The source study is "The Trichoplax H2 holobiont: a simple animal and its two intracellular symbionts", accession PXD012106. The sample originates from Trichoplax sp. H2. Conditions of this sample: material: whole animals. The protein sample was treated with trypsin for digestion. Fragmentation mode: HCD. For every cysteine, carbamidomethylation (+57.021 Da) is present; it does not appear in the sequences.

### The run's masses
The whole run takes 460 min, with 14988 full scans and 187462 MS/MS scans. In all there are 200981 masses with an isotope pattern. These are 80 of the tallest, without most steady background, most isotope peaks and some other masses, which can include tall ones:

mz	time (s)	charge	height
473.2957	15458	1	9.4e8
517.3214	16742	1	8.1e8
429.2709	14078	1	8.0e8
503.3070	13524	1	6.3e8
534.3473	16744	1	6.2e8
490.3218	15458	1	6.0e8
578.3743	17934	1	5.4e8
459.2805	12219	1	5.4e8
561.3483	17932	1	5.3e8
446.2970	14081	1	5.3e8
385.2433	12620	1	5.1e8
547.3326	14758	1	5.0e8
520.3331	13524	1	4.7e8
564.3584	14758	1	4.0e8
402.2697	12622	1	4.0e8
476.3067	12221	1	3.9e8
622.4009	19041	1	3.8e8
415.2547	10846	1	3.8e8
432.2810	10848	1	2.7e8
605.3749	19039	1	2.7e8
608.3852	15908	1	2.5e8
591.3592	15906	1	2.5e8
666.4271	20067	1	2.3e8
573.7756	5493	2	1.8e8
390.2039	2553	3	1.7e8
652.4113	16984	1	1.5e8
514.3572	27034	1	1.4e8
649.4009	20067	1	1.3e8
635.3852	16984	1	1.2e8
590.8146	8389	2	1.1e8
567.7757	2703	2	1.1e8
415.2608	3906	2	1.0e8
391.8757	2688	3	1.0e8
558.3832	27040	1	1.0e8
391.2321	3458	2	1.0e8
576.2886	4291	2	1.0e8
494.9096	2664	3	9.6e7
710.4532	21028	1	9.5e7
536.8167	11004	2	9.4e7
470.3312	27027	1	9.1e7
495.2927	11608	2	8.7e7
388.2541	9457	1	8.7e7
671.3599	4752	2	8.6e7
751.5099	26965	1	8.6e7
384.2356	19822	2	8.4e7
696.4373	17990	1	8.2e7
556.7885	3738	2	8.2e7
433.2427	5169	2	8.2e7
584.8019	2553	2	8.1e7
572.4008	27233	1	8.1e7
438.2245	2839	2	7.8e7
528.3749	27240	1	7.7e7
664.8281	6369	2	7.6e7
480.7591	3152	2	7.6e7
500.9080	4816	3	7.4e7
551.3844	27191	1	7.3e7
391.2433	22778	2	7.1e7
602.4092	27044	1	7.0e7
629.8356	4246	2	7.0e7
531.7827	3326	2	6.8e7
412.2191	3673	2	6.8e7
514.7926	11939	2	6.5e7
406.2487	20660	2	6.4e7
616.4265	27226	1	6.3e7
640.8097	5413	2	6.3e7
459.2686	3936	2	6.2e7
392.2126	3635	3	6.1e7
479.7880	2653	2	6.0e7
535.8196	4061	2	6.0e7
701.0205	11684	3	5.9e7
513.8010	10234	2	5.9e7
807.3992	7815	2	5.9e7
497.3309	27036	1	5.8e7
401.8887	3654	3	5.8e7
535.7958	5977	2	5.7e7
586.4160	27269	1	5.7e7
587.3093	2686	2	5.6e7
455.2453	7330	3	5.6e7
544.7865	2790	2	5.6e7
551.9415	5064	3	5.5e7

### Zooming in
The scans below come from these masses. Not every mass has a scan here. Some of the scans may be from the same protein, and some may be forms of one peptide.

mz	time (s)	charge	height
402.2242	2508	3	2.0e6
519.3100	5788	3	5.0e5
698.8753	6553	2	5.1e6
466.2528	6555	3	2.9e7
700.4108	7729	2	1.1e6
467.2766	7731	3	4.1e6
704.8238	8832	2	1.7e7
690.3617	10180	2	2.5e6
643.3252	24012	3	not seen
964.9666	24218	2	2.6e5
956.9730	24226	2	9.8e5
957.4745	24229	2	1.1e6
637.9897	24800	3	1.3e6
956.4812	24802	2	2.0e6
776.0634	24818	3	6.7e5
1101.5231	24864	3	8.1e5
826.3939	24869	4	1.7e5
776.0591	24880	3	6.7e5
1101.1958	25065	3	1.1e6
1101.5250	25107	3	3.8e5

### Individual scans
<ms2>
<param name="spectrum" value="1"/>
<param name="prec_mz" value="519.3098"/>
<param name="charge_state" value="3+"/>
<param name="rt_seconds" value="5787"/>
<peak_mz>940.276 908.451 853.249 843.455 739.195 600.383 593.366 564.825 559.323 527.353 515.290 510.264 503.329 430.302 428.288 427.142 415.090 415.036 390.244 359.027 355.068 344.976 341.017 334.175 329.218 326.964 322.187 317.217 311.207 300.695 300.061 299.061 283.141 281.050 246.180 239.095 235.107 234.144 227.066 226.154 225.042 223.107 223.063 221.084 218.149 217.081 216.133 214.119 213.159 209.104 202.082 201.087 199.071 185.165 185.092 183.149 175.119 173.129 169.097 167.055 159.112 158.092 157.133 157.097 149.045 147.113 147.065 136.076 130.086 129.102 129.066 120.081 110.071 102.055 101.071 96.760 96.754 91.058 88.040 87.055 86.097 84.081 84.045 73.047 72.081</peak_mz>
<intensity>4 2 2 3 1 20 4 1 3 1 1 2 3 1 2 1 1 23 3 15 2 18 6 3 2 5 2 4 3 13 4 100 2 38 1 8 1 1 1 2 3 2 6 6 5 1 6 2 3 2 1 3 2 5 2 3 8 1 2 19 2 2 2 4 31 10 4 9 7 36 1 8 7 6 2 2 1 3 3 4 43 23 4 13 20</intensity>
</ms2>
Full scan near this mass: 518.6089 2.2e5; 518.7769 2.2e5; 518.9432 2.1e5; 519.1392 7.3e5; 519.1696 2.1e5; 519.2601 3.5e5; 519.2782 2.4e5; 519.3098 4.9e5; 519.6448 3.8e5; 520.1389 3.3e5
Interpretation: SKLVVNSDIPLSKR (99%)
Source protein: Large ribosomal subunit protein eL22 (TRIADDRAFT_18459, B3RI65, Trichoplax adhaerens)
Fragment assignments: 72.08 = V immonium; 84.08 = K-NH3 immonium; 86.10 = L/I immonium; 87.06 = N immonium; 88.04 = D immonium; 158.09 = y1-NH3; 175.12 = y1; 216.13 = b2; 300.70 = y5 2+; 311.21 = b3-H2O; 329.22 = b3; 390.24 = y3; 428.29 = b4; 503.33 = y4; 515.29 = y9 2+; 527.35 = b5; 564.83 = y10 2+; 600.38 = y5; 843.46 = b8

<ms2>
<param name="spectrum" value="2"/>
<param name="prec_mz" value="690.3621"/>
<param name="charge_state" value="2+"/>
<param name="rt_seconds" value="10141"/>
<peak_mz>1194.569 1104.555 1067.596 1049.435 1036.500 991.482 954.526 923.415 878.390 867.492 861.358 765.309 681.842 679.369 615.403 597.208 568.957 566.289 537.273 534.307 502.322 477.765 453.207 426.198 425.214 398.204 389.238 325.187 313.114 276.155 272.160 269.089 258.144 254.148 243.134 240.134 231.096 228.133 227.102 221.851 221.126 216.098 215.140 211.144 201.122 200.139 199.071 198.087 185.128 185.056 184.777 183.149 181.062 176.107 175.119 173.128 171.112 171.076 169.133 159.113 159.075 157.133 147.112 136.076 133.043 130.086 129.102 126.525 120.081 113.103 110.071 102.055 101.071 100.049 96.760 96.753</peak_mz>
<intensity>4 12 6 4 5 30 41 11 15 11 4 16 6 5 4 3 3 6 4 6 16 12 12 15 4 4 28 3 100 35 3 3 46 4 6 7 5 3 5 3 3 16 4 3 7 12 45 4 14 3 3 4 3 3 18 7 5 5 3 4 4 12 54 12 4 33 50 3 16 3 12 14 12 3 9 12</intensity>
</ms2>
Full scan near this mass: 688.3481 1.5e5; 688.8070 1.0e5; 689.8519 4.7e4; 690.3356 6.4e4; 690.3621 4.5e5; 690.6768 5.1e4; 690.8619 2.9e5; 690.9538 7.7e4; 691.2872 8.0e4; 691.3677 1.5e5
Interpretation: TNN[Ammonia-loss]LSDHIIIEK (65%) / TN[Ammonia-loss]NLSDHIIIEK (10%)
Source protein: Large ribosomal subunit protein eL22 (TRIADDRAFT_18459, B3RI65, Trichoplax adhaerens), if the peptide is right
Fragment assignments for the leading candidate: 102.06 = E immonium; 110.07 = H immonium; 129.10 = y1-H2O; 130.09 = y1-NH3; 147.11 = y1; 173.13 = internal LS-CO; 198.09 = b2-H2O; 199.07 = b2-NH3; 201.12 = internal LS; 215.14 = internal IE-CO; 216.10 = b2; 243.13 = internal IE; 258.14 = y2-H2O; 276.16 = y2; 313.11 = b3; 389.24 = y3; 398.20 = a4; 426.20 = b4; 453.21 = internal LSDH; 477.77 = y8 2+; 502.32 = y4; 534.31 = y9 2+; 615.40 = y5; 681.84 = precursor-NH3 2+; 765.31 = b7; 867.49 = y7; 954.53 = y8; 991.48 = b9

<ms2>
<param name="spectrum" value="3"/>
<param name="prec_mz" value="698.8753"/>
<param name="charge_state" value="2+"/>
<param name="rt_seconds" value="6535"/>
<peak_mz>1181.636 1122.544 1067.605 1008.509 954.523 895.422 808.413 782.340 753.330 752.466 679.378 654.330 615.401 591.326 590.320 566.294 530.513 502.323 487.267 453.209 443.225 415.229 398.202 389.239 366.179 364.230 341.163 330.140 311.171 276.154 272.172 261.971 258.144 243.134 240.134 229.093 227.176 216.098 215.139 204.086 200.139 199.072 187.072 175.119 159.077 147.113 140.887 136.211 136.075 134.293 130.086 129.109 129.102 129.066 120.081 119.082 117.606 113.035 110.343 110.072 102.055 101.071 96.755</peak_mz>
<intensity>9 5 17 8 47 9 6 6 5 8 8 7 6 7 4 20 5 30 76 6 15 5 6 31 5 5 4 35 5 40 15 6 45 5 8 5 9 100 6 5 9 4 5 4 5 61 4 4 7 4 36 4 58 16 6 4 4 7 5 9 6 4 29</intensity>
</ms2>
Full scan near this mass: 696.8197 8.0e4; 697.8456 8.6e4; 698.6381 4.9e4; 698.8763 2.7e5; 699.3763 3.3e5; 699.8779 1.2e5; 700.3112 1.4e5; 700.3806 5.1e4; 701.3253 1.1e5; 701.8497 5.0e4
Interpretation: TNNLSDHIIIEK (99%)
Source protein: Large ribosomal subunit protein eL22 (TRIADDRAFT_18459, B3RI65, Trichoplax adhaerens)
Fragment assignments: 102.06 = E immonium; 110.07 = H immonium; 129.10 = y1-H2O; 130.09 = y1-NH3; 147.11 = y1; 199.07 = b2-NH3; 215.14 = internal IE-CO; 216.10 = b2; 227.18 = internal II; 229.09 = internal NN; 243.13 = internal IE; 258.14 = y2-H2O; 276.15 = y2; 330.14 = b3; 366.18 = internal DHI; 389.24 = y3; 415.23 = a4; 443.23 = b4; 453.21 = internal LSDH; 502.32 = y4; 591.33 = y10 2+; 615.40 = y5; 752.47 = y6; 782.34 = b7; 895.42 = b8; 954.52 = y8; 1008.51 = b9; 1067.61 = y9; 1181.64 = y10

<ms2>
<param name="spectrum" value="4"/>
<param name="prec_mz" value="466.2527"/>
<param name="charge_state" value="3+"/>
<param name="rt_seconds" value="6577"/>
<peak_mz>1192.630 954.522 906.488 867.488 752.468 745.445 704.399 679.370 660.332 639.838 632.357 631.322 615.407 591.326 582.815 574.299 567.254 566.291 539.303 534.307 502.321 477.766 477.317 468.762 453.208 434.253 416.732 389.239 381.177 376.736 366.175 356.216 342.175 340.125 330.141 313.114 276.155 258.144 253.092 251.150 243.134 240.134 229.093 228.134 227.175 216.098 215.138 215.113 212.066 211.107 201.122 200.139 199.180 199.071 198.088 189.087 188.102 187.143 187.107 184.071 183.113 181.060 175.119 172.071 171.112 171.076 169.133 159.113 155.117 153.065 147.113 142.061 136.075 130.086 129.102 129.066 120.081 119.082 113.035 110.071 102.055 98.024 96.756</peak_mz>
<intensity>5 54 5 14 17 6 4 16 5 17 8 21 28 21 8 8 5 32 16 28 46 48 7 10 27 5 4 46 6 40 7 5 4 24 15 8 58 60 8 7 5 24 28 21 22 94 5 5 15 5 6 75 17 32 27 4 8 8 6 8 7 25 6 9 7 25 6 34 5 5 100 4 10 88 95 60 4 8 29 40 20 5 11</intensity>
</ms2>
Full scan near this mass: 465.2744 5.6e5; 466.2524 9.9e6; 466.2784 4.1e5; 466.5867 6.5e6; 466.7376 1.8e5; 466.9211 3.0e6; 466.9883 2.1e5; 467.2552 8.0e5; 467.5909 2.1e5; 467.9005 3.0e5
Same neutral mass as scan 3, at another charge. Recurring here: that scan's y1, y2, y3, y4, y5, y6, y8 and y10 2+.
Interpretation: TNNLSDHIIIEK (99%)
Source protein: Large ribosomal subunit protein eL22 (TRIADDRAFT_18459, B3RI65, Trichoplax adhaerens)
Fragment assignments: 102.06 = E immonium; 110.07 = H immonium; 129.10 = y1-H2O; 130.09 = y1-NH3; 147.11 = y1; 183.11 = internal LS-H2O; 188.10 = a2; 198.09 = b2-H2O; 199.07 = b2-NH3; 199.18 = internal II-CO; 200.14 = internal NL-CO; 201.12 = internal LS; 215.14 = internal IE-CO; 216.10 = b2; 227.18 = internal II; 228.13 = internal NL; 229.09 = internal NN; 243.13 = internal IE; 251.15 = internal HI; 253.09 = internal DH; 258.14 = y2-H2O; 276.16 = y2; 313.11 = b3-NH3; 330.14 = b3; 340.13 = internal SDH; 342.18 = internal NNL; 356.22 = internal IIE; 366.18 = internal DHI; 376.74 = y6 2+; 389.24 = y3; 434.25 = y7 2+; 453.21 = internal LSDH; 468.76 = y8-H2O 2+; 477.32 = internal HIII; 477.77 = y8 2+; 502.32 = y4; 534.31 = y9 2+; 582.82 = y10-NH3 2+; 591.33 = y10 2+; 615.41 = y5; 639.84 = y11-NH3 2+; 752.47 = y6; 867.49 = y7; 954.52 = y8

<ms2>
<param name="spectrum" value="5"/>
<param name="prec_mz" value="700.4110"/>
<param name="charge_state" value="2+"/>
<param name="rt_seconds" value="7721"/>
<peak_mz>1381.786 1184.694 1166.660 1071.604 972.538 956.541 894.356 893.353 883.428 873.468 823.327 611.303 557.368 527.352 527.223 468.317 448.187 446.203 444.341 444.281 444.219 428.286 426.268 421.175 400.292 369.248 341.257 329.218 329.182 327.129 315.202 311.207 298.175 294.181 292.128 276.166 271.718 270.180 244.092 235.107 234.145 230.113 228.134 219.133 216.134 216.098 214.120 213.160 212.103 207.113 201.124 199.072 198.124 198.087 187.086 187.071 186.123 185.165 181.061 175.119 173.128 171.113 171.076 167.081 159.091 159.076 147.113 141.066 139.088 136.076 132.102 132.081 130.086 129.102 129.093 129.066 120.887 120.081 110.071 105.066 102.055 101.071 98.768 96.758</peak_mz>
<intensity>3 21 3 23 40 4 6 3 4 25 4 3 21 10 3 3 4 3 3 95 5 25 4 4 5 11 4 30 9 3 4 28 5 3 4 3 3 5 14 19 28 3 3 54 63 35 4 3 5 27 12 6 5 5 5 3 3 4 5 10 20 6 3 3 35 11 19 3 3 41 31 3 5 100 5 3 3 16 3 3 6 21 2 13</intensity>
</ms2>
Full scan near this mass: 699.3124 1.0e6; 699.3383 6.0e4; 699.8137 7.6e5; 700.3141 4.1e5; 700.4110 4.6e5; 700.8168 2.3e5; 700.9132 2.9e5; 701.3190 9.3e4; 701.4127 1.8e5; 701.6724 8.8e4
Against scan 1, this peptide measures about 156.10 Da lighter. Recurring here: that scan's b2, b3, b4 and b5. Shifted by that mass: scan 1's y3 to 234.15 (y2 here), y5 to 444.28 (y4 here).
Interpretation: SKLVVNSDIPLSK (99%)
Source protein: Large ribosomal subunit protein eL22 (TRIADDRAFT_18459, B3RI65, Trichoplax adhaerens)
Fragment assignments: 129.10 = y1-H2O; 130.09 = y1-NH3; 147.11 = y1; 173.13 = internal LS-CO; 185.17 = internal LV-CO; 186.12 = internal VN-CO; 198.12 = b2-H2O; 201.12 = internal LS; 213.16 = internal LV; 214.12 = internal VN; 216.13 = b2; 234.15 = y2; 298.18 = internal PLS; 311.21 = b3-H2O; 329.22 = b3; 341.26 = internal KLV; 400.29 = a4; 426.27 = y4-H2O; 428.29 = b4; 444.28 = y4; 527.35 = b5; 557.37 = y5; 873.47 = y8; 956.54 = b9; 972.54 = y9; 1071.60 = y10; 1184.69 = y11

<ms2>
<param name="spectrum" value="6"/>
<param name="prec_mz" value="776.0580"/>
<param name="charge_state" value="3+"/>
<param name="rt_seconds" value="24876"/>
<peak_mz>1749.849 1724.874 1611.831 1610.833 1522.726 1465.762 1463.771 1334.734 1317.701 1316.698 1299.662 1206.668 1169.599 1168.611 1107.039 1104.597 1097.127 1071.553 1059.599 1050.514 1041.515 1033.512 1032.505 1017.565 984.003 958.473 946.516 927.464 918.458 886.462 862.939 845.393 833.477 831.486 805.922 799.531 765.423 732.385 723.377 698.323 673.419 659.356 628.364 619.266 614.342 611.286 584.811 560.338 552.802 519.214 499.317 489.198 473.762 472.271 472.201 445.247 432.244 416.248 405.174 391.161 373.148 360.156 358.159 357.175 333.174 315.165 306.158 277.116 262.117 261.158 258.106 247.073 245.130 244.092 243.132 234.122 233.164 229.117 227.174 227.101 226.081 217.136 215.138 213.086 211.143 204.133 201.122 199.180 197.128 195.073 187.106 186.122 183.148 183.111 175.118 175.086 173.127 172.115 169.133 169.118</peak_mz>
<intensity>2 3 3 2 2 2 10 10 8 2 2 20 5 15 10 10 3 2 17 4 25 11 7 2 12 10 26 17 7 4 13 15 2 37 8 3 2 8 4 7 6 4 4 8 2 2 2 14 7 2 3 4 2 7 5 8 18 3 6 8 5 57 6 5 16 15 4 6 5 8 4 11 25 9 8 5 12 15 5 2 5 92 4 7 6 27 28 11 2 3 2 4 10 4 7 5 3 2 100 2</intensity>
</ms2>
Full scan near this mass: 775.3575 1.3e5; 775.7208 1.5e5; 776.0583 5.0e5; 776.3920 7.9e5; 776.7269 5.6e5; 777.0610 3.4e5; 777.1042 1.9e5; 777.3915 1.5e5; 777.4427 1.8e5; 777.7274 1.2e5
Interpretation: IMDIENFEQFLN[Deamidated]GTIKVEGK (99%)
Source protein: Large ribosomal subunit protein eL22 (TRIADDRAFT_18459, B3RI65, Trichoplax adhaerens)
Fragment assignments: 186.12 = y2-H2O; 187.11 = y2-NH3; 197.13 = internal TI-H2O; 201.12 = internal DI-CO; 204.13 = y2; 215.14 = internal TI; 217.14 = a2; 226.08 = internal EN-H2O; 229.12 = internal DI; 233.16 = internal FL-CO; 234.12 = internal NF-CO; 243.13 = internal IE; 244.09 = internal EN; 245.13 = b2; 247.07 = internal MD; 258.11 = internal EQ; 261.16 = internal FL; 262.12 = internal NF; 277.12 = internal FE; 315.17 = y3-H2O; 333.17 = y3; 357.18 = internal IEN; 358.16 = internal DIE; 360.16 = b3; 373.15 = internal ENF-H2O; 391.16 = internal ENF; 405.17 = internal FEQ; 416.25 = y8 2+; 432.24 = y4; 472.20 = internal DIEN; 473.76 = y9 2+; 489.20 = internal MDIE; 519.21 = internal NFEQ; 560.34 = y5; 659.36 = y12-NH3 2+; 673.42 = y6; 723.38 = y13-H2O 2+; 732.39 = y13 2+; 805.92 = y14 2+; 831.49 = y8; 862.94 = y15 2+; 918.46 = y16-H2O 2+; 927.46 = y16 2+; 946.52 = y9; 984.00 = y17 2+; 1032.51 = y18-H2O 2+; 1041.52 = y18 2+; 1059.60 = y10; 1107.04 = y19 2+; 1206.67 = y11; 1317.70 = y12-NH3; 1334.73 = y12; 1463.77 = y13; 1610.83 = y14; 1611.83 = y14 isotope; 1724.87 = y15

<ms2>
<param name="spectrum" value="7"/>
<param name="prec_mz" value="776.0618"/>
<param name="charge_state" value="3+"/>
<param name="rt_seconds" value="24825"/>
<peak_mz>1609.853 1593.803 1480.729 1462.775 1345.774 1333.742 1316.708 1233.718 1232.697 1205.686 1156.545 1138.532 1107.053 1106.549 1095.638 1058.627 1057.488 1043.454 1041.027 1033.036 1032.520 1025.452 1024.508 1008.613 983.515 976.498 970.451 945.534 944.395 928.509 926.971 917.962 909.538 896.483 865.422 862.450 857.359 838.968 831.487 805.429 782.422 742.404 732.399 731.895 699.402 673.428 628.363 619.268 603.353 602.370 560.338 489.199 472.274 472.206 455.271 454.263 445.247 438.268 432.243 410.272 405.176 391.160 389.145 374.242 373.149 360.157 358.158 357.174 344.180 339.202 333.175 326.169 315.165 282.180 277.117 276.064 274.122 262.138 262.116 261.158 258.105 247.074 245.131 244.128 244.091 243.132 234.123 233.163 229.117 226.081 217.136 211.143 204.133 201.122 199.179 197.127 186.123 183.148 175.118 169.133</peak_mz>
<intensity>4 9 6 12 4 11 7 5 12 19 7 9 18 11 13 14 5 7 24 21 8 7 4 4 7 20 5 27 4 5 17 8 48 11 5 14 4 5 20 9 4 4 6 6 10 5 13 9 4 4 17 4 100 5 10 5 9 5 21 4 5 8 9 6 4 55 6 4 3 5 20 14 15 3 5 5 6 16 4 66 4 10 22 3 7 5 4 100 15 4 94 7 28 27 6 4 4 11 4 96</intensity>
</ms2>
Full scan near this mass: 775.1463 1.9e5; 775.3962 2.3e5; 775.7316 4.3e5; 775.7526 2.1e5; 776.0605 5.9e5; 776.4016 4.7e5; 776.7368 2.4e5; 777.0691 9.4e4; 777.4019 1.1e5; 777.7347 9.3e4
Interpretation: IMDIENFEQFLNGTIKVEGK as its M+1 isotope (99%)
Source protein: Large ribosomal subunit protein eL22 (TRIADDRAFT_18459, B3RI65, Trichoplax adhaerens)
Fragment assignments: 186.12 = y2-H2O; 204.13 = y2; 217.14 = a2; 245.13 = b2; 315.17 = y3-H2O; 333.18 = y3; 357.17 = internal IEN; 358.16 = internal DIE; 360.16 = b3; 373.15 = internal ENF-H2O; 391.16 = internal ENF; 405.18 = internal FEQ; 432.24 = y4; 489.20 = internal MDIE; 560.34 = y5; 673.43 = y6; 731.90 = y13 2+; 732.40 = y13 2+ isotope; 805.43 = y14 2+; 831.49 = y8; 862.45 = y15 2+; 917.96 = y16-H2O 2+; 926.97 = y16 2+; 928.51 = y9-NH3; 945.53 = y9; 983.52 = y17 2+; 1032.52 = y18-NH3 2+; 1041.03 = y18 2+; 1106.55 = y19 2+; 1107.05 = y19 2+ isotope; 1205.69 = y11; 1316.71 = y12-NH3; 1333.74 = y12; 1462.78 = y13; 1609.85 = y14

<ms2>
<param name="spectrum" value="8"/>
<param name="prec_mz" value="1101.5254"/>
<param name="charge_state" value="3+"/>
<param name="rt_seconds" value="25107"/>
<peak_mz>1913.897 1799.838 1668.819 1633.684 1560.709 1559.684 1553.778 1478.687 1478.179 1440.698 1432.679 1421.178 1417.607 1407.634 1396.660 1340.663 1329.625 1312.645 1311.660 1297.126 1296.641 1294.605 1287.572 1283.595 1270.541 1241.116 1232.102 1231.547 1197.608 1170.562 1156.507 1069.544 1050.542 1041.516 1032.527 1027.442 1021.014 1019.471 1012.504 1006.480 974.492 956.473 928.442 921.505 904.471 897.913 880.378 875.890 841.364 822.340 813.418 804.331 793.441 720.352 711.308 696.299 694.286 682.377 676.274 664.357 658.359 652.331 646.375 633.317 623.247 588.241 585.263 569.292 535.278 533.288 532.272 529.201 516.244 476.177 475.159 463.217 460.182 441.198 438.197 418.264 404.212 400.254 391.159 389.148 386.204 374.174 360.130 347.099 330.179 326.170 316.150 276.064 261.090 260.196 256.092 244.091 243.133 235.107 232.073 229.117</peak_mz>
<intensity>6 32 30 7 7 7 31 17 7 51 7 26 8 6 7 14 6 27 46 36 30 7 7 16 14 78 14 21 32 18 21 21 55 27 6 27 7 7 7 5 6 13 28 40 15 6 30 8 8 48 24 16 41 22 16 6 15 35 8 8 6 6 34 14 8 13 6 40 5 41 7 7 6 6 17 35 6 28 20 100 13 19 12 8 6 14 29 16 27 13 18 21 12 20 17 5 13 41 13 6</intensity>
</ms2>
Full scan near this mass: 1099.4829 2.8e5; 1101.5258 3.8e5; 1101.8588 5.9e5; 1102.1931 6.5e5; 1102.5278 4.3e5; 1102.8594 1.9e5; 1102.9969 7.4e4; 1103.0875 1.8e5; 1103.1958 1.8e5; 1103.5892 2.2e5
Interpretation: FSLDCAQPVEDKIMDIENFEQFLN[Deamidated]GTIK (99%)
Source protein: Large ribosomal subunit protein eL22 (TRIADDRAFT_18459, B3RI65, Trichoplax adhaerens)
Fragment assignments: 229.12 = internal LD; 232.07 = internal CA; 235.11 = b2; 243.13 = internal IE; 244.09 = internal EN; 260.20 = y2; 276.06 = internal DC; 316.15 = internal SLD; 326.17 = internal PVE; 330.18 = b3-H2O; 347.10 = internal DCA; 360.13 = internal CAQ; 389.15 = internal LDC; 391.16 = internal ENF; 400.25 = y4-H2O; 418.26 = y4; 441.20 = internal PVED; 460.18 = internal LDCA; 463.22 = b4; 475.16 = internal DCAQ; 476.18 = internal SLDC; 533.29 = y5; 569.29 = internal PVEDK; 623.25 = b5; 646.38 = y6; 676.27 = b6-H2O; 682.38 = internal PVEDKI; 694.29 = b6; 793.44 = y7; 804.33 = b7-H2O; 822.34 = b7; 904.47 = y8-NH3; 921.51 = y8; 1012.50 = y17-NH3 2+; 1021.01 = y17 2+; 1032.53 = y9-H2O; 1050.54 = y9; 1197.61 = y10; 1232.10 = y21-H2O 2+; 1241.12 = y21 2+; 1296.64 = y22-NH3 2+; 1311.66 = y11; 1340.66 = y23 2+; 1440.70 = y12; 1478.18 = y25 2+; 1478.69 = y25 2+ isotope; 1553.78 = y13; 1668.82 = y14; 1799.84 = y15

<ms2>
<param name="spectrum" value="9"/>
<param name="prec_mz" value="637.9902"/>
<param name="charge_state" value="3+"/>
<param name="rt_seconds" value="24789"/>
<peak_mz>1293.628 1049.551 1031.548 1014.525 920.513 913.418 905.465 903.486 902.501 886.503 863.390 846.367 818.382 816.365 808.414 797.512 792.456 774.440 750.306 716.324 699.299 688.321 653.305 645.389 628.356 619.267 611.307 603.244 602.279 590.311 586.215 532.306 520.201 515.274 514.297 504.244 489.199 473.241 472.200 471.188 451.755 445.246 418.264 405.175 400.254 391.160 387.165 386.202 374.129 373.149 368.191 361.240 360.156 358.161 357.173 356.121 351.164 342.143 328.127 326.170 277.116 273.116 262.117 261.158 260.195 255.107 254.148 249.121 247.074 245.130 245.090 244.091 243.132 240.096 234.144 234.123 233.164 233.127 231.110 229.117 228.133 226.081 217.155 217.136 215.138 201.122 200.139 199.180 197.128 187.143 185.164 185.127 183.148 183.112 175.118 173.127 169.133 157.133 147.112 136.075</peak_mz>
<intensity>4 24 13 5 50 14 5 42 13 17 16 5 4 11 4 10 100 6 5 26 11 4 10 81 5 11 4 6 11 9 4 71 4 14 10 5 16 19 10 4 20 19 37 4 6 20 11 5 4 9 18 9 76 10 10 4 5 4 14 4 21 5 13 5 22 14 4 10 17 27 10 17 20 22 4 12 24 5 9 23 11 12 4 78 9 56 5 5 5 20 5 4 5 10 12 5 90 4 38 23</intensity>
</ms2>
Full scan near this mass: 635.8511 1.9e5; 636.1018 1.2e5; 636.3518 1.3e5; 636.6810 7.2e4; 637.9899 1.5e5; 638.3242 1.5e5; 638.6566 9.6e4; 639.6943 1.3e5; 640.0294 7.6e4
Against scan 6, the neutral mass is about 414.20 Da lighter. The peaks in common include scan 6's b2 and b3. Shifted by that mass: that scan's y9 to 532.31 (y5 here), y10 to 645.39 (y6 here), y11 to 792.46 (y7 here), y12 to 920.51 (y8 here), y13 to 1049.55 (y9 here).
Interpretation: IMDIENFEQFLNGTIK (99%)
Source protein: Large ribosomal subunit protein eL22 (TRIADDRAFT_18459, B3RI65, Trichoplax adhaerens)
Fragment assignments: 147.11 = y1; 187.14 = internal TI-CO; 197.13 = internal TI-H2O; 200.14 = internal LN-CO; 201.12 = y4-NH3 2+; 215.14 = internal TI; 217.14 = a2; 226.08 = internal EN-H2O; 228.13 = internal LN; 229.12 = internal DI; 233.16 = internal FL-CO; 234.12 = internal NF-CO; 243.13 = internal IE; 244.09 = internal EN; 245.13 = b2; 247.07 = internal MD; 249.12 = internal FE-CO; 255.11 = internal NGT-H2O; 260.20 = y2; 261.16 = internal FL; 262.12 = internal NF; 273.12 = internal NGT; 277.12 = internal FE; 342.14 = b3-H2O; 357.17 = internal IEN; 358.16 = internal DIE; 360.16 = b3; 361.24 = y3; 373.15 = internal ENF-H2O; 386.20 = internal LNGT; 387.17 = internal FEQ-H2O; 391.16 = internal ENF; 400.25 = y4-H2O; 405.18 = internal FEQ; 418.26 = y4; 445.25 = a4; 451.76 = y8-H2O 2+; 472.20 = internal DIEN; 473.24 = b4; 489.20 = internal MDIE; 504.24 = internal IENF; 514.30 = y5-H2O; 515.27 = y5-NH3; 520.20 = internal ENFE; 532.31 = y5; 602.28 = b5; 628.36 = y6-NH3; 645.39 = y6; 699.30 = b6-NH3; 716.32 = b6; 774.44 = y7-H2O; 792.46 = y7; 846.37 = b7-NH3; 863.39 = b7; 902.50 = y8-H2O; 903.49 = y8-NH3; 920.51 = y8; 1031.55 = y9-H2O; 1049.55 = y9; 1293.63 = y11-NH3

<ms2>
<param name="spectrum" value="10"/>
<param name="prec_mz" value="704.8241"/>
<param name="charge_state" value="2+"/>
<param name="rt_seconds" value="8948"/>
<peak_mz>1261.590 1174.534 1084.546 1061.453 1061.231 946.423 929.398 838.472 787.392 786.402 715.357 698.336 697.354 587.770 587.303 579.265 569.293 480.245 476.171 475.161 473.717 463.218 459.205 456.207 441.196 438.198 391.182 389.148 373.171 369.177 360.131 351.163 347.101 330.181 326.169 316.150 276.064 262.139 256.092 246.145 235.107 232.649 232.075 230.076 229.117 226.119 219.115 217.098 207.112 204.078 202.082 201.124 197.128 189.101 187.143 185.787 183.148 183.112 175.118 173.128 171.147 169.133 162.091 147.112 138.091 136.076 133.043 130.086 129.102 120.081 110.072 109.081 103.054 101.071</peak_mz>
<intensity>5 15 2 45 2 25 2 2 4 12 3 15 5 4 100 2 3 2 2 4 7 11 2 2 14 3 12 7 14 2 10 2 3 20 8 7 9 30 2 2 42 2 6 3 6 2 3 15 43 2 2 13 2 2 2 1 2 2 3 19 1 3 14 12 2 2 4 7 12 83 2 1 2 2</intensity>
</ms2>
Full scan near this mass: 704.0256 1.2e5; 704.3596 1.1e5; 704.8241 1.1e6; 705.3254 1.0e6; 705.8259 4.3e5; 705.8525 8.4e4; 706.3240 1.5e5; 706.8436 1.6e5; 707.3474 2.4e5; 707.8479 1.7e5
Interpretation: FSLDCAQPVEDK (99%)
Source protein: Large ribosomal subunit protein eL22 (TRIADDRAFT_18459, B3RI65, Trichoplax adhaerens)
Fragment assignments: 101.07 = Q immonium; 120.08 = F immonium; 129.10 = y1-H2O; 130.09 = y1-NH3; 133.04 = C(cam) immonium; 147.11 = y1; 169.13 = internal PV-CO; 173.13 = internal SL-CO; 183.11 = internal SL-H2O; 197.13 = internal PV; 201.12 = internal SL; 204.08 = internal CA-CO; 207.11 = a2; 217.10 = b2-H2O; 226.12 = internal QP; 229.12 = internal LD; 232.08 = internal CA; 235.11 = b2; 262.14 = y2; 276.06 = internal DC; 316.15 = internal SLD; 326.17 = internal PVE; 330.18 = b3-H2O; 347.10 = internal DCA; 360.13 = internal CAQ; 373.17 = y3-H2O; 389.15 = internal LDC; 391.18 = y3; 441.20 = internal PVED; 463.22 = b4; 473.72 = y8 2+; 475.16 = internal DCAQ; 569.29 = y5-H2O; 579.27 = y10-NH3 2+; 587.30 = y5; 587.77 = y10 2+; 697.35 = y6-H2O; 698.34 = y6-NH3; 715.36 = y6; 786.40 = y7; 929.40 = y8-NH3; 946.42 = y8; 1061.45 = y9; 1174.53 = y10

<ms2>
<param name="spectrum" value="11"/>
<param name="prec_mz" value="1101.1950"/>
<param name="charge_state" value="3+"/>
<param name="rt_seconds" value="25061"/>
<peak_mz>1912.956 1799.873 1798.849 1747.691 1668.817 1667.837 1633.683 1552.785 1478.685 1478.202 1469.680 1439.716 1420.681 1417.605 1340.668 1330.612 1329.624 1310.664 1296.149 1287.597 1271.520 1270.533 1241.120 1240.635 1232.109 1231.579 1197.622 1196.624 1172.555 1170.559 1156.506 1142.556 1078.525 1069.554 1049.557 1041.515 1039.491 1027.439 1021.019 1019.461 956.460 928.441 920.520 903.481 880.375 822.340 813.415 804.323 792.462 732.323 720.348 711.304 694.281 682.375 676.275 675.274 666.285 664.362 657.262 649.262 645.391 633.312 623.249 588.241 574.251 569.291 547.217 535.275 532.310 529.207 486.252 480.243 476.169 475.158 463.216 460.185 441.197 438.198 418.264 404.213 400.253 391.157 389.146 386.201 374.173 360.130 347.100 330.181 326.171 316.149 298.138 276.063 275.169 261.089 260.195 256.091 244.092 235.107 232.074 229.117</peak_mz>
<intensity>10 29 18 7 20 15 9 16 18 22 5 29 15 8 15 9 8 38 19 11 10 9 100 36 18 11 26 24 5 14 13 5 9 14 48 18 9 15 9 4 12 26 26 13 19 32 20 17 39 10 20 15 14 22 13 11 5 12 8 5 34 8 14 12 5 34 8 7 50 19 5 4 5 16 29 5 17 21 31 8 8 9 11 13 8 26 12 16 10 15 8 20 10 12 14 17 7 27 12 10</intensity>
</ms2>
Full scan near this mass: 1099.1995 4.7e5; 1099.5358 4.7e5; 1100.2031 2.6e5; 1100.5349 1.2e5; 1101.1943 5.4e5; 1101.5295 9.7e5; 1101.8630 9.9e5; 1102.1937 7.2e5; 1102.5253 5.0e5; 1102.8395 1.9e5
Against scan 8, this peptide measures about 0.99 Da lighter. The peaks in common include that scan's b2, b4, b5, b6, b7, y2 and y4. Shifted by that mass: scan 8's y5 to 532.31, y6 to 645.39, y7 to 792.46, y8 to 920.52, y9 to 1049.56.
Interpretation: FSLDCAQPVEDKIMDIENFEQFLNGTIK (99%)
Source protein: Large ribosomal subunit protein eL22 (TRIADDRAFT_18459, B3RI65, Trichoplax adhaerens)
Fragment assignments: 229.12 = internal LD; 232.07 = internal CA; 235.11 = b2; 244.09 = internal EN; 260.20 = y2; 276.06 = internal DC; 298.14 = internal SLD-H2O; 316.15 = internal SLD; 326.17 = internal PVE; 330.18 = b3-H2O; 347.10 = internal DCA; 360.13 = internal CAQ; 386.20 = internal LNGT; 389.15 = internal LDC; 391.16 = internal ENF; 400.25 = y4-H2O; 418.26 = y4; 441.20 = internal PVED; 460.19 = internal LDCA; 463.22 = b4; 475.16 = internal DCAQ; 486.25 = internal EDKI; 532.31 = y5; 569.29 = internal PVEDK; 623.25 = b5; 645.39 = y6; 666.29 = a6; 676.28 = b6-H2O; 682.38 = internal PVEDKI; 694.28 = b6; 720.35 = y12 2+; 792.46 = y7; 804.32 = b7-H2O; 822.34 = b7; 903.48 = y8-NH3; 920.52 = y8; 956.46 = y16 2+; 1049.56 = y9; 1142.56 = y19 2+; 1196.62 = y10; 1197.62 = y10 isotope; 1232.11 = y21-NH3 2+; 1240.64 = y21 2+; 1296.15 = y22-NH3 2+; 1310.66 = y11; 1439.72 = y12; 1552.79 = y13; 1667.84 = y14; 1798.85 = y15

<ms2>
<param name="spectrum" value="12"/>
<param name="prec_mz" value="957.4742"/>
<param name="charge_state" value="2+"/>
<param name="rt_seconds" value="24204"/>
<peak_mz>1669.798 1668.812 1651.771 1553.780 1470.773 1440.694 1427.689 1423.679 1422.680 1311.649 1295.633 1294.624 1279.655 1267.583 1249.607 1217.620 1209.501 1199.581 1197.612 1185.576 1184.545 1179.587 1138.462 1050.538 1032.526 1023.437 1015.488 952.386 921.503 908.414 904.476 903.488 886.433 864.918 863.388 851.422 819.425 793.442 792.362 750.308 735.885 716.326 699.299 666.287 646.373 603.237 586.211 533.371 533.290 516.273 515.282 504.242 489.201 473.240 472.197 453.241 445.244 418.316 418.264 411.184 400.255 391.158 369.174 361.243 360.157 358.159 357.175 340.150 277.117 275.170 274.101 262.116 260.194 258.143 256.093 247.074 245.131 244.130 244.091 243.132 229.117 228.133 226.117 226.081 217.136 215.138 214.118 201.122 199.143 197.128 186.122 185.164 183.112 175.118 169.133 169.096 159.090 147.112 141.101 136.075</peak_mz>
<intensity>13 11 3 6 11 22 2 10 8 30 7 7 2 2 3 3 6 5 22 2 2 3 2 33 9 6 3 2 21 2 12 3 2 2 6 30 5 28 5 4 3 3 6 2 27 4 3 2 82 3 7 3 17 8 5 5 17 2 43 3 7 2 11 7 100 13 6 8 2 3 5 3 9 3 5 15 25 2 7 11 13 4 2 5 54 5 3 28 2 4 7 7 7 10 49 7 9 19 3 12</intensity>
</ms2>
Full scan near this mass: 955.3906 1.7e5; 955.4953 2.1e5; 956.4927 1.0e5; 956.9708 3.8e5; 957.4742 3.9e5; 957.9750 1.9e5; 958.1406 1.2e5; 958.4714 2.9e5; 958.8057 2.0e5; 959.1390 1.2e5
Interpretation: IMDIENFEQFLN[Deamidated]GTIK as its M+1 isotope (90%)
Source protein: Large ribosomal subunit protein eL22 (TRIADDRAFT_18459, B3RI65, Trichoplax adhaerens)
Fragment assignments: 147.11 = y1; 197.13 = internal TI-H2O; 201.12 = internal DI-CO; 215.14 = internal TI; 217.14 = a2; 226.08 = internal EN-H2O; 229.12 = internal DI; 243.13 = internal IE; 244.09 = internal EN; 245.13 = b2; 247.07 = internal MD; 256.09 = internal N[Deamidated]GT-H2O; 260.19 = y2; 262.12 = internal NF; 274.10 = internal N[Deamidated]GT; 277.12 = internal FE; 340.15 = internal DIE-H2O; 357.18 = internal IEN; 358.16 = internal DIE; 360.16 = b3; 361.24 = y3; 391.16 = internal ENF; 400.26 = y4-H2O; 418.26 = y4; 445.24 = a4; 473.24 = b4; 489.20 = internal MDIE; 504.24 = internal IENF; 515.28 = y5-H2O; 533.29 = y5; 646.37 = y6; 699.30 = b6-NH3; 716.33 = b6; 793.44 = y7; 863.39 = b7; 903.49 = y8-H2O; 904.48 = y8-NH3; 921.50 = y8; 1032.53 = y9-H2O; 1050.54 = y9; 1179.59 = y10-H2O; 1197.61 = y10; 1294.62 = y11-NH3; 1295.63 = y11-NH3 isotope; 1311.65 = y11; 1422.68 = y12-H2O; 1423.68 = y12-NH3; 1440.69 = y12; 1553.78 = y13; 1651.77 = y14-NH3; 1668.81 = y14

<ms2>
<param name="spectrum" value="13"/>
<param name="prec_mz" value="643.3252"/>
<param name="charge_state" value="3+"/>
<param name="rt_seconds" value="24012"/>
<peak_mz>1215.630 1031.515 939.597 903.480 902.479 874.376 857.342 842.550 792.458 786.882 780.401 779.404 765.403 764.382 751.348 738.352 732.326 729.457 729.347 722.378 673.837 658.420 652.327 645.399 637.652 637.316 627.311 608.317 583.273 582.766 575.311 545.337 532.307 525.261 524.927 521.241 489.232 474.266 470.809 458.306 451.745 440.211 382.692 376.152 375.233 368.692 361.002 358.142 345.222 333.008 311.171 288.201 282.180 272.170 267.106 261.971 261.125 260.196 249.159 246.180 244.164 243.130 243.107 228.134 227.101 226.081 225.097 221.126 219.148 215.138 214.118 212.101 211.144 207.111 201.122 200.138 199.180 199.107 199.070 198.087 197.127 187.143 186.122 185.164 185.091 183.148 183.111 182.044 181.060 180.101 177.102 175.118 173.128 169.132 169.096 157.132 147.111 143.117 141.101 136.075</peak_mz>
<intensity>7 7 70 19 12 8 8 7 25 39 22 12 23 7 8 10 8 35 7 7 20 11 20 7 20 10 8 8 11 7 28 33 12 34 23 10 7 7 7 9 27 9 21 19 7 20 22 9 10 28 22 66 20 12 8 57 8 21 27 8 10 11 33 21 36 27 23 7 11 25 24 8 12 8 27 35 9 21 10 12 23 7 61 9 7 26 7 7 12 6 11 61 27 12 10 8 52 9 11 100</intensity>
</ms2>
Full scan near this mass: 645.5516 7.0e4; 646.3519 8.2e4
Relative to scan 9, this peptide measures about 16.01 Da heavier. Recurring here: scan 9's y1, y2, y5, y6 and y7. Shifted by that mass: that scan's b3 to 376.15, b6 to 732.33.
Interpretation: IM[Oxidation]DIENFEQFLNGTIK (90%)
Source protein: Large ribosomal subunit protein eL22 (TRIADDRAFT_18459, B3RI65, Trichoplax adhaerens)
Fragment assignments: 147.11 = y1; 197.13 = b2-CH4SO; 201.12 = y4-NH3 2+; 260.20 = y2; 261.13 = b2; 358.14 = b3-H2O; 376.15 = b3; 489.23 = b4; 532.31 = y5; 637.32 = precursor-H2O 3+; 637.65 = precursor-NH3 3+; 645.40 = y6; 732.33 = b6; 792.46 = y7; 903.48 = y8-NH3

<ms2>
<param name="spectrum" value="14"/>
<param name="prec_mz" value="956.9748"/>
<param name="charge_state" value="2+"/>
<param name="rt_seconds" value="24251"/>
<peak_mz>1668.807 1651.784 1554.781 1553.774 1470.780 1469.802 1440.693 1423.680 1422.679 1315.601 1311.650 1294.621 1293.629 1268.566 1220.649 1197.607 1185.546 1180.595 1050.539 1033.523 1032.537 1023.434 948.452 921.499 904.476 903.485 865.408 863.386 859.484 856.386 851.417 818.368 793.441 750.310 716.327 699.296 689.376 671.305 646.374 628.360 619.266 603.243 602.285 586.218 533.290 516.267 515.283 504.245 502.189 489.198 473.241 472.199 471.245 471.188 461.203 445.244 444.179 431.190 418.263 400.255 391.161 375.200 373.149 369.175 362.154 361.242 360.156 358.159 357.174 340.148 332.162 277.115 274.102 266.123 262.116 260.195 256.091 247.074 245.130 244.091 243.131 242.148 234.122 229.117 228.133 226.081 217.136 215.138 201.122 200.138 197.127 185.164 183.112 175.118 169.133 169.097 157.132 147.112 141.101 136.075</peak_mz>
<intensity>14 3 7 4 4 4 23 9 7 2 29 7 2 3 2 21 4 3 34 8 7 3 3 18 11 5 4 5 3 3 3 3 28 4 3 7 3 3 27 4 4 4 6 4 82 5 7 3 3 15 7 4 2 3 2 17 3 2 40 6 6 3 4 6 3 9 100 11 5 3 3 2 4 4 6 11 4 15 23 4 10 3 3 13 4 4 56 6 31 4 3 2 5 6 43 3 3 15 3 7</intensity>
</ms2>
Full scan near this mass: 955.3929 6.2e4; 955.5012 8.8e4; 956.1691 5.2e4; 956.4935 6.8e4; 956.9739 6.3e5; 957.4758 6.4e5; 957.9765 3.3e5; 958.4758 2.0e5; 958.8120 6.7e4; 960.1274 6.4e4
Against scan 9, the neutral mass is about 0.99 Da heavier. Recurring here: that scan's b4, b5, b6, b7, y1, y2, y3 and y4. Moved by the same mass: scan 9's y5 to 533.29, y6 to 646.37, y7 to 793.44, y8 to 921.50, y9 to 1050.54.
Interpretation: IMDIENFEQFLN[Deamidated]GTIK (99%)
Source protein: Large ribosomal subunit protein eL22 (TRIADDRAFT_18459, B3RI65, Trichoplax adhaerens)
Fragment assignments: 147.11 = y1; 197.13 = internal TI-H2O; 201.12 = internal DI-CO; 215.14 = internal TI; 217.14 = a2; 226.08 = internal EN-H2O; 229.12 = internal DI; 234.12 = internal NF-CO; 243.13 = internal IE; 244.09 = internal EN; 245.13 = b2; 247.07 = internal MD; 256.09 = internal N[Deamidated]GT-H2O; 260.20 = y2; 262.12 = internal NF; 274.10 = internal N[Deamidated]GT; 277.12 = internal FE; 332.16 = a3; 340.15 = internal DIE-H2O; 357.17 = internal IEN; 358.16 = internal DIE; 360.16 = b3; 361.24 = y3; 373.15 = internal ENF-H2O; 391.16 = internal ENF; 400.26 = y4-H2O; 418.26 = y4; 445.24 = a4; 472.20 = internal DIEN; 473.24 = b4; 489.20 = internal MDIE; 504.25 = internal IENF; 515.28 = y5-H2O; 516.27 = y5-NH3; 533.29 = y5; 602.29 = b5; 628.36 = y6-H2O; 646.37 = y6; 699.30 = b6-NH3; 716.33 = b6; 793.44 = y7; 863.39 = b7; 903.49 = y8-H2O; 904.48 = y8-NH3; 921.50 = y8; 948.45 = precursor-NH3 2+; 1032.54 = y9-H2O; 1033.52 = y9-NH3; 1050.54 = y9; 1197.61 = y10; 1293.63 = y11-H2O; 1294.62 = y11-NH3; 1311.65 = y11; 1422.68 = y12-H2O; 1423.68 = y12-H2O isotope; 1440.69 = y12; 1553.77 = y13; 1554.78 = y13 isotope; 1651.78 = y14-NH3; 1668.81 = y14

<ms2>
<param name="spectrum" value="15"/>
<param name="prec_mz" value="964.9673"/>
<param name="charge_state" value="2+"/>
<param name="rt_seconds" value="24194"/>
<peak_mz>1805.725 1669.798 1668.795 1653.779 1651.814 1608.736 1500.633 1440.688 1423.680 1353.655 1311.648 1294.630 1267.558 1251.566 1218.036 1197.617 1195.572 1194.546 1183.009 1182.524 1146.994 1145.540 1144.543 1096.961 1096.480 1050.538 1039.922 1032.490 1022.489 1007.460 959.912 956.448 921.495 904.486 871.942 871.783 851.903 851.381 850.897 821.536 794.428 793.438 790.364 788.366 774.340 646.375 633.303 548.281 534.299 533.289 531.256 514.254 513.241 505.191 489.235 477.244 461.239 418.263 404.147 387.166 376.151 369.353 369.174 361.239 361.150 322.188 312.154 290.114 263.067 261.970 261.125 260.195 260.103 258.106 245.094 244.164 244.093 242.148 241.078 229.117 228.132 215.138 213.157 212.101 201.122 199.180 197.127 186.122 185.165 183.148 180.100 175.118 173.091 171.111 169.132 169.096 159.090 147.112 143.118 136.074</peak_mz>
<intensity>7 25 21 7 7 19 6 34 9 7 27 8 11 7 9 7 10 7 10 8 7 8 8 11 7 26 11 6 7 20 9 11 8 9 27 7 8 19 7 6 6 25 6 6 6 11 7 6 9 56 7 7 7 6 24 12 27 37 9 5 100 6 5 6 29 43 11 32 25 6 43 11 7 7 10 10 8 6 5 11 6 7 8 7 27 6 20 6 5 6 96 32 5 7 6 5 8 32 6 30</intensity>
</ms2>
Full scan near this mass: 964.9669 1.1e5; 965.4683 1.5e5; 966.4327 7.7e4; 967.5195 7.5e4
Compared with scan 13, this peptide measures about 0.97 Da heavier. The peaks in common include that scan's b2, b3, b4, y1 and y2. Moved by the same mass: scan 13's y6 to 646.38, y7 to 793.44.
Interpretation: IM[Oxidation]DIENFEQFLN[Deamidated]GTIK (99%)
Source protein: Large ribosomal subunit protein eL22 (TRIADDRAFT_18459, B3RI65, Trichoplax adhaerens)
Fragment assignments: 147.11 = y1; 197.13 = b2-CH4SO; 260.20 = y2; 261.13 = b2; 312.15 = b3-CH4SO; 361.24 = y3; 376.15 = b3; 418.26 = y4; 461.24 = a4; 489.24 = b4; 505.19 = internal M[Oxidation]DIE; 533.29 = y5; 646.38 = y6; 793.44 = y7; 921.50 = y8; 956.45 = precursor-NH3 2+; 1050.54 = y9; 1294.63 = y11-NH3; 1311.65 = y11; 1440.69 = y12; 1668.80 = y14; 1669.80 = y14 isotope

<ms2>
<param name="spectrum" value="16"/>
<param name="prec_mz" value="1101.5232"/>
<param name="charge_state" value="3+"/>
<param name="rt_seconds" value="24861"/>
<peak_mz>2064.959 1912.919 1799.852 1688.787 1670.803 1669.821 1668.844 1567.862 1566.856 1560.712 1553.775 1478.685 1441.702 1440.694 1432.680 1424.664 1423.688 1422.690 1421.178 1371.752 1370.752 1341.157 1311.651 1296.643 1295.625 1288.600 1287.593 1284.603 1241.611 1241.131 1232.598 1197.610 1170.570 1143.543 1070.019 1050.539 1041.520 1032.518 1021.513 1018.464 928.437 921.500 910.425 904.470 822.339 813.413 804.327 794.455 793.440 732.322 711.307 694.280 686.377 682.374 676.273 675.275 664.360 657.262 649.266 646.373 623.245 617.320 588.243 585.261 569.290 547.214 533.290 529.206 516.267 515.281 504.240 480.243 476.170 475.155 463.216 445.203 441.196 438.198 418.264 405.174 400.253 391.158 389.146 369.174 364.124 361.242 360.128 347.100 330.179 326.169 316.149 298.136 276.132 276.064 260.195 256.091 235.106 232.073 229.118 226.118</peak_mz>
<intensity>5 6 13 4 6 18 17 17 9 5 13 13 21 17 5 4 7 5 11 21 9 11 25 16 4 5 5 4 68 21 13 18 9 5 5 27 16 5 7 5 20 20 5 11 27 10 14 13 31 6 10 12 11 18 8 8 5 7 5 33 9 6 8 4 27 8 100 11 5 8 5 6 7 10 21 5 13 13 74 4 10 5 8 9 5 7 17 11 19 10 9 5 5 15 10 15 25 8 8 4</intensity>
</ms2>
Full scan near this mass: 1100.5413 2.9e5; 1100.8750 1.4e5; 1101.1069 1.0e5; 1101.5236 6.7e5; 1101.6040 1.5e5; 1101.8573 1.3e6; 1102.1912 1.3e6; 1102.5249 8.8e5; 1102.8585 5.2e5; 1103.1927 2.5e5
The same precursor as scan 8, but 4 min earlier. Shared peaks include that scan's y7, y8, y9, y10, y11, y12, y13 and y15.
Interpretation: FSLDCAQPVEDKIMDIENFEQFLN[Deamidated]GTIK (99%)
Source protein: Large ribosomal subunit protein eL22 (TRIADDRAFT_18459, B3RI65, Trichoplax adhaerens)
Fragment assignments: 226.12 = internal QP; 229.12 = internal LD; 232.07 = internal CA; 235.11 = b2; 260.20 = y2; 276.06 = internal DC; 276.13 = internal QF; 298.14 = internal SLD-H2O; 316.15 = internal SLD; 326.17 = internal PVE; 330.18 = b3-H2O; 347.10 = internal DCA; 361.24 = y3; 389.15 = internal LDC; 391.16 = internal ENF; 400.25 = y4-H2O; 405.17 = internal FEQ; 418.26 = y4; 441.20 = internal PVED; 445.20 = b4-H2O; 463.22 = b4; 475.16 = internal DCAQ; 504.24 = internal IENF; 515.28 = y5-H2O; 516.27 = y5-NH3; 533.29 = y5; 569.29 = internal PVEDK; 623.25 = b5; 646.37 = y6; 676.27 = b6-H2O; 682.37 = internal PVEDKI; 694.28 = b6; 793.44 = y7; 804.33 = b7-H2O; 822.34 = b7; 904.47 = y8-NH3; 921.50 = y8; 1018.46 = b9; 1050.54 = y9; 1070.02 = y18-NH3 2+; 1197.61 = y10; 1232.60 = y21-NH3 2+; 1311.65 = y11; 1422.69 = y12-H2O; 1423.69 = y12-H2O isotope; 1440.69 = y12; 1441.70 = y12 isotope; 1553.78 = y13; 1799.85 = y15; 1912.92 = y16

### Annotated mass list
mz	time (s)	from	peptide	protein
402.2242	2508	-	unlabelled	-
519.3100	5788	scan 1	SKLVVNSDIPLSKR	Large ribosomal subunit protein eL22 (B3RI65)
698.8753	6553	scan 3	TNNLSDHIIIEK	Large ribosomal subunit protein eL22 (B3RI65)
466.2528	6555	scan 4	TNNLSDHIIIEK	Large ribosomal subunit protein eL22 (B3RI65)
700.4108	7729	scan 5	SKLVVNSDIPLSK	Large ribosomal subunit protein eL22 (B3RI65)
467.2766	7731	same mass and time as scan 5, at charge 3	SKLVVNSDIPLSK	Large ribosomal subunit protein eL22 (B3RI65)
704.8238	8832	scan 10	FSLDCAQPVEDK	Large ribosomal subunit protein eL22 (B3RI65)
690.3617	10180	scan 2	TNN[Ammonia-loss]LSDHIIIEK (uncertain)	Large ribosomal subunit protein eL22 (B3RI65), if the peptide is right
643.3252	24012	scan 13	IM[Oxidation]DIENFEQFLNGTIK	Large ribosomal subunit protein eL22 (B3RI65)
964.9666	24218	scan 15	IM[Oxidation]DIENFEQFLN[Deamidated]GTIK	Large ribosomal subunit protein eL22 (B3RI65)
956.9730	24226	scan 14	IMDIENFEQFLN[Deamidated]GTIK	Large ribosomal subunit protein eL22 (B3RI65)
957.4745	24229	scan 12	IMDIENFEQFLN[Deamidated]GTIK as its M+1 isotope	Large ribosomal subunit protein eL22 (B3RI65)
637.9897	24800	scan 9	IMDIENFEQFLNGTIK	Large ribosomal subunit protein eL22 (B3RI65)
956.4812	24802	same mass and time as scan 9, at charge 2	IMDIENFEQFLNGTIK	Large ribosomal subunit protein eL22 (B3RI65)
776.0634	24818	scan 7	IMDIENFEQFLNGTIKVEGK as its M+1 isotope	Large ribosomal subunit protein eL22 (B3RI65)
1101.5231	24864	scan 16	FSLDCAQPVEDKIMDIENFEQFLN[Deamidated]GTIK	Large ribosomal subunit protein eL22 (B3RI65)
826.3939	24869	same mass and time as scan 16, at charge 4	FSLDCAQPVEDKIMDIENFEQFLN[Deamidated]GTIK	Large ribosomal subunit protein eL22 (B3RI65)
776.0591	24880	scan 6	IMDIENFEQFLN[Deamidated]GTIKVEGK	Large ribosomal subunit protein eL22 (B3RI65)
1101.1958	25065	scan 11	FSLDCAQPVEDKIMDIENFEQFLNGTIK	Large ribosomal subunit protein eL22 (B3RI65)
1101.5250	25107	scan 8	FSLDCAQPVEDKIMDIENFEQFLN[Deamidated]GTIK	Large ribosomal subunit protein eL22 (B3RI65)

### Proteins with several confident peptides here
- Scans 1, 3, 4, 5, 6, 7, 8, 9, 10, 11, 12, 13, 14, 15 and 16: 7 peptides of Large ribosomal subunit protein eL22 (TRIADDRAFT_18459, B3RI65, Trichoplax adhaerens). These scans cover residues 9-52 and 55-68 of its 112 residues. Scan 2 may belong here too.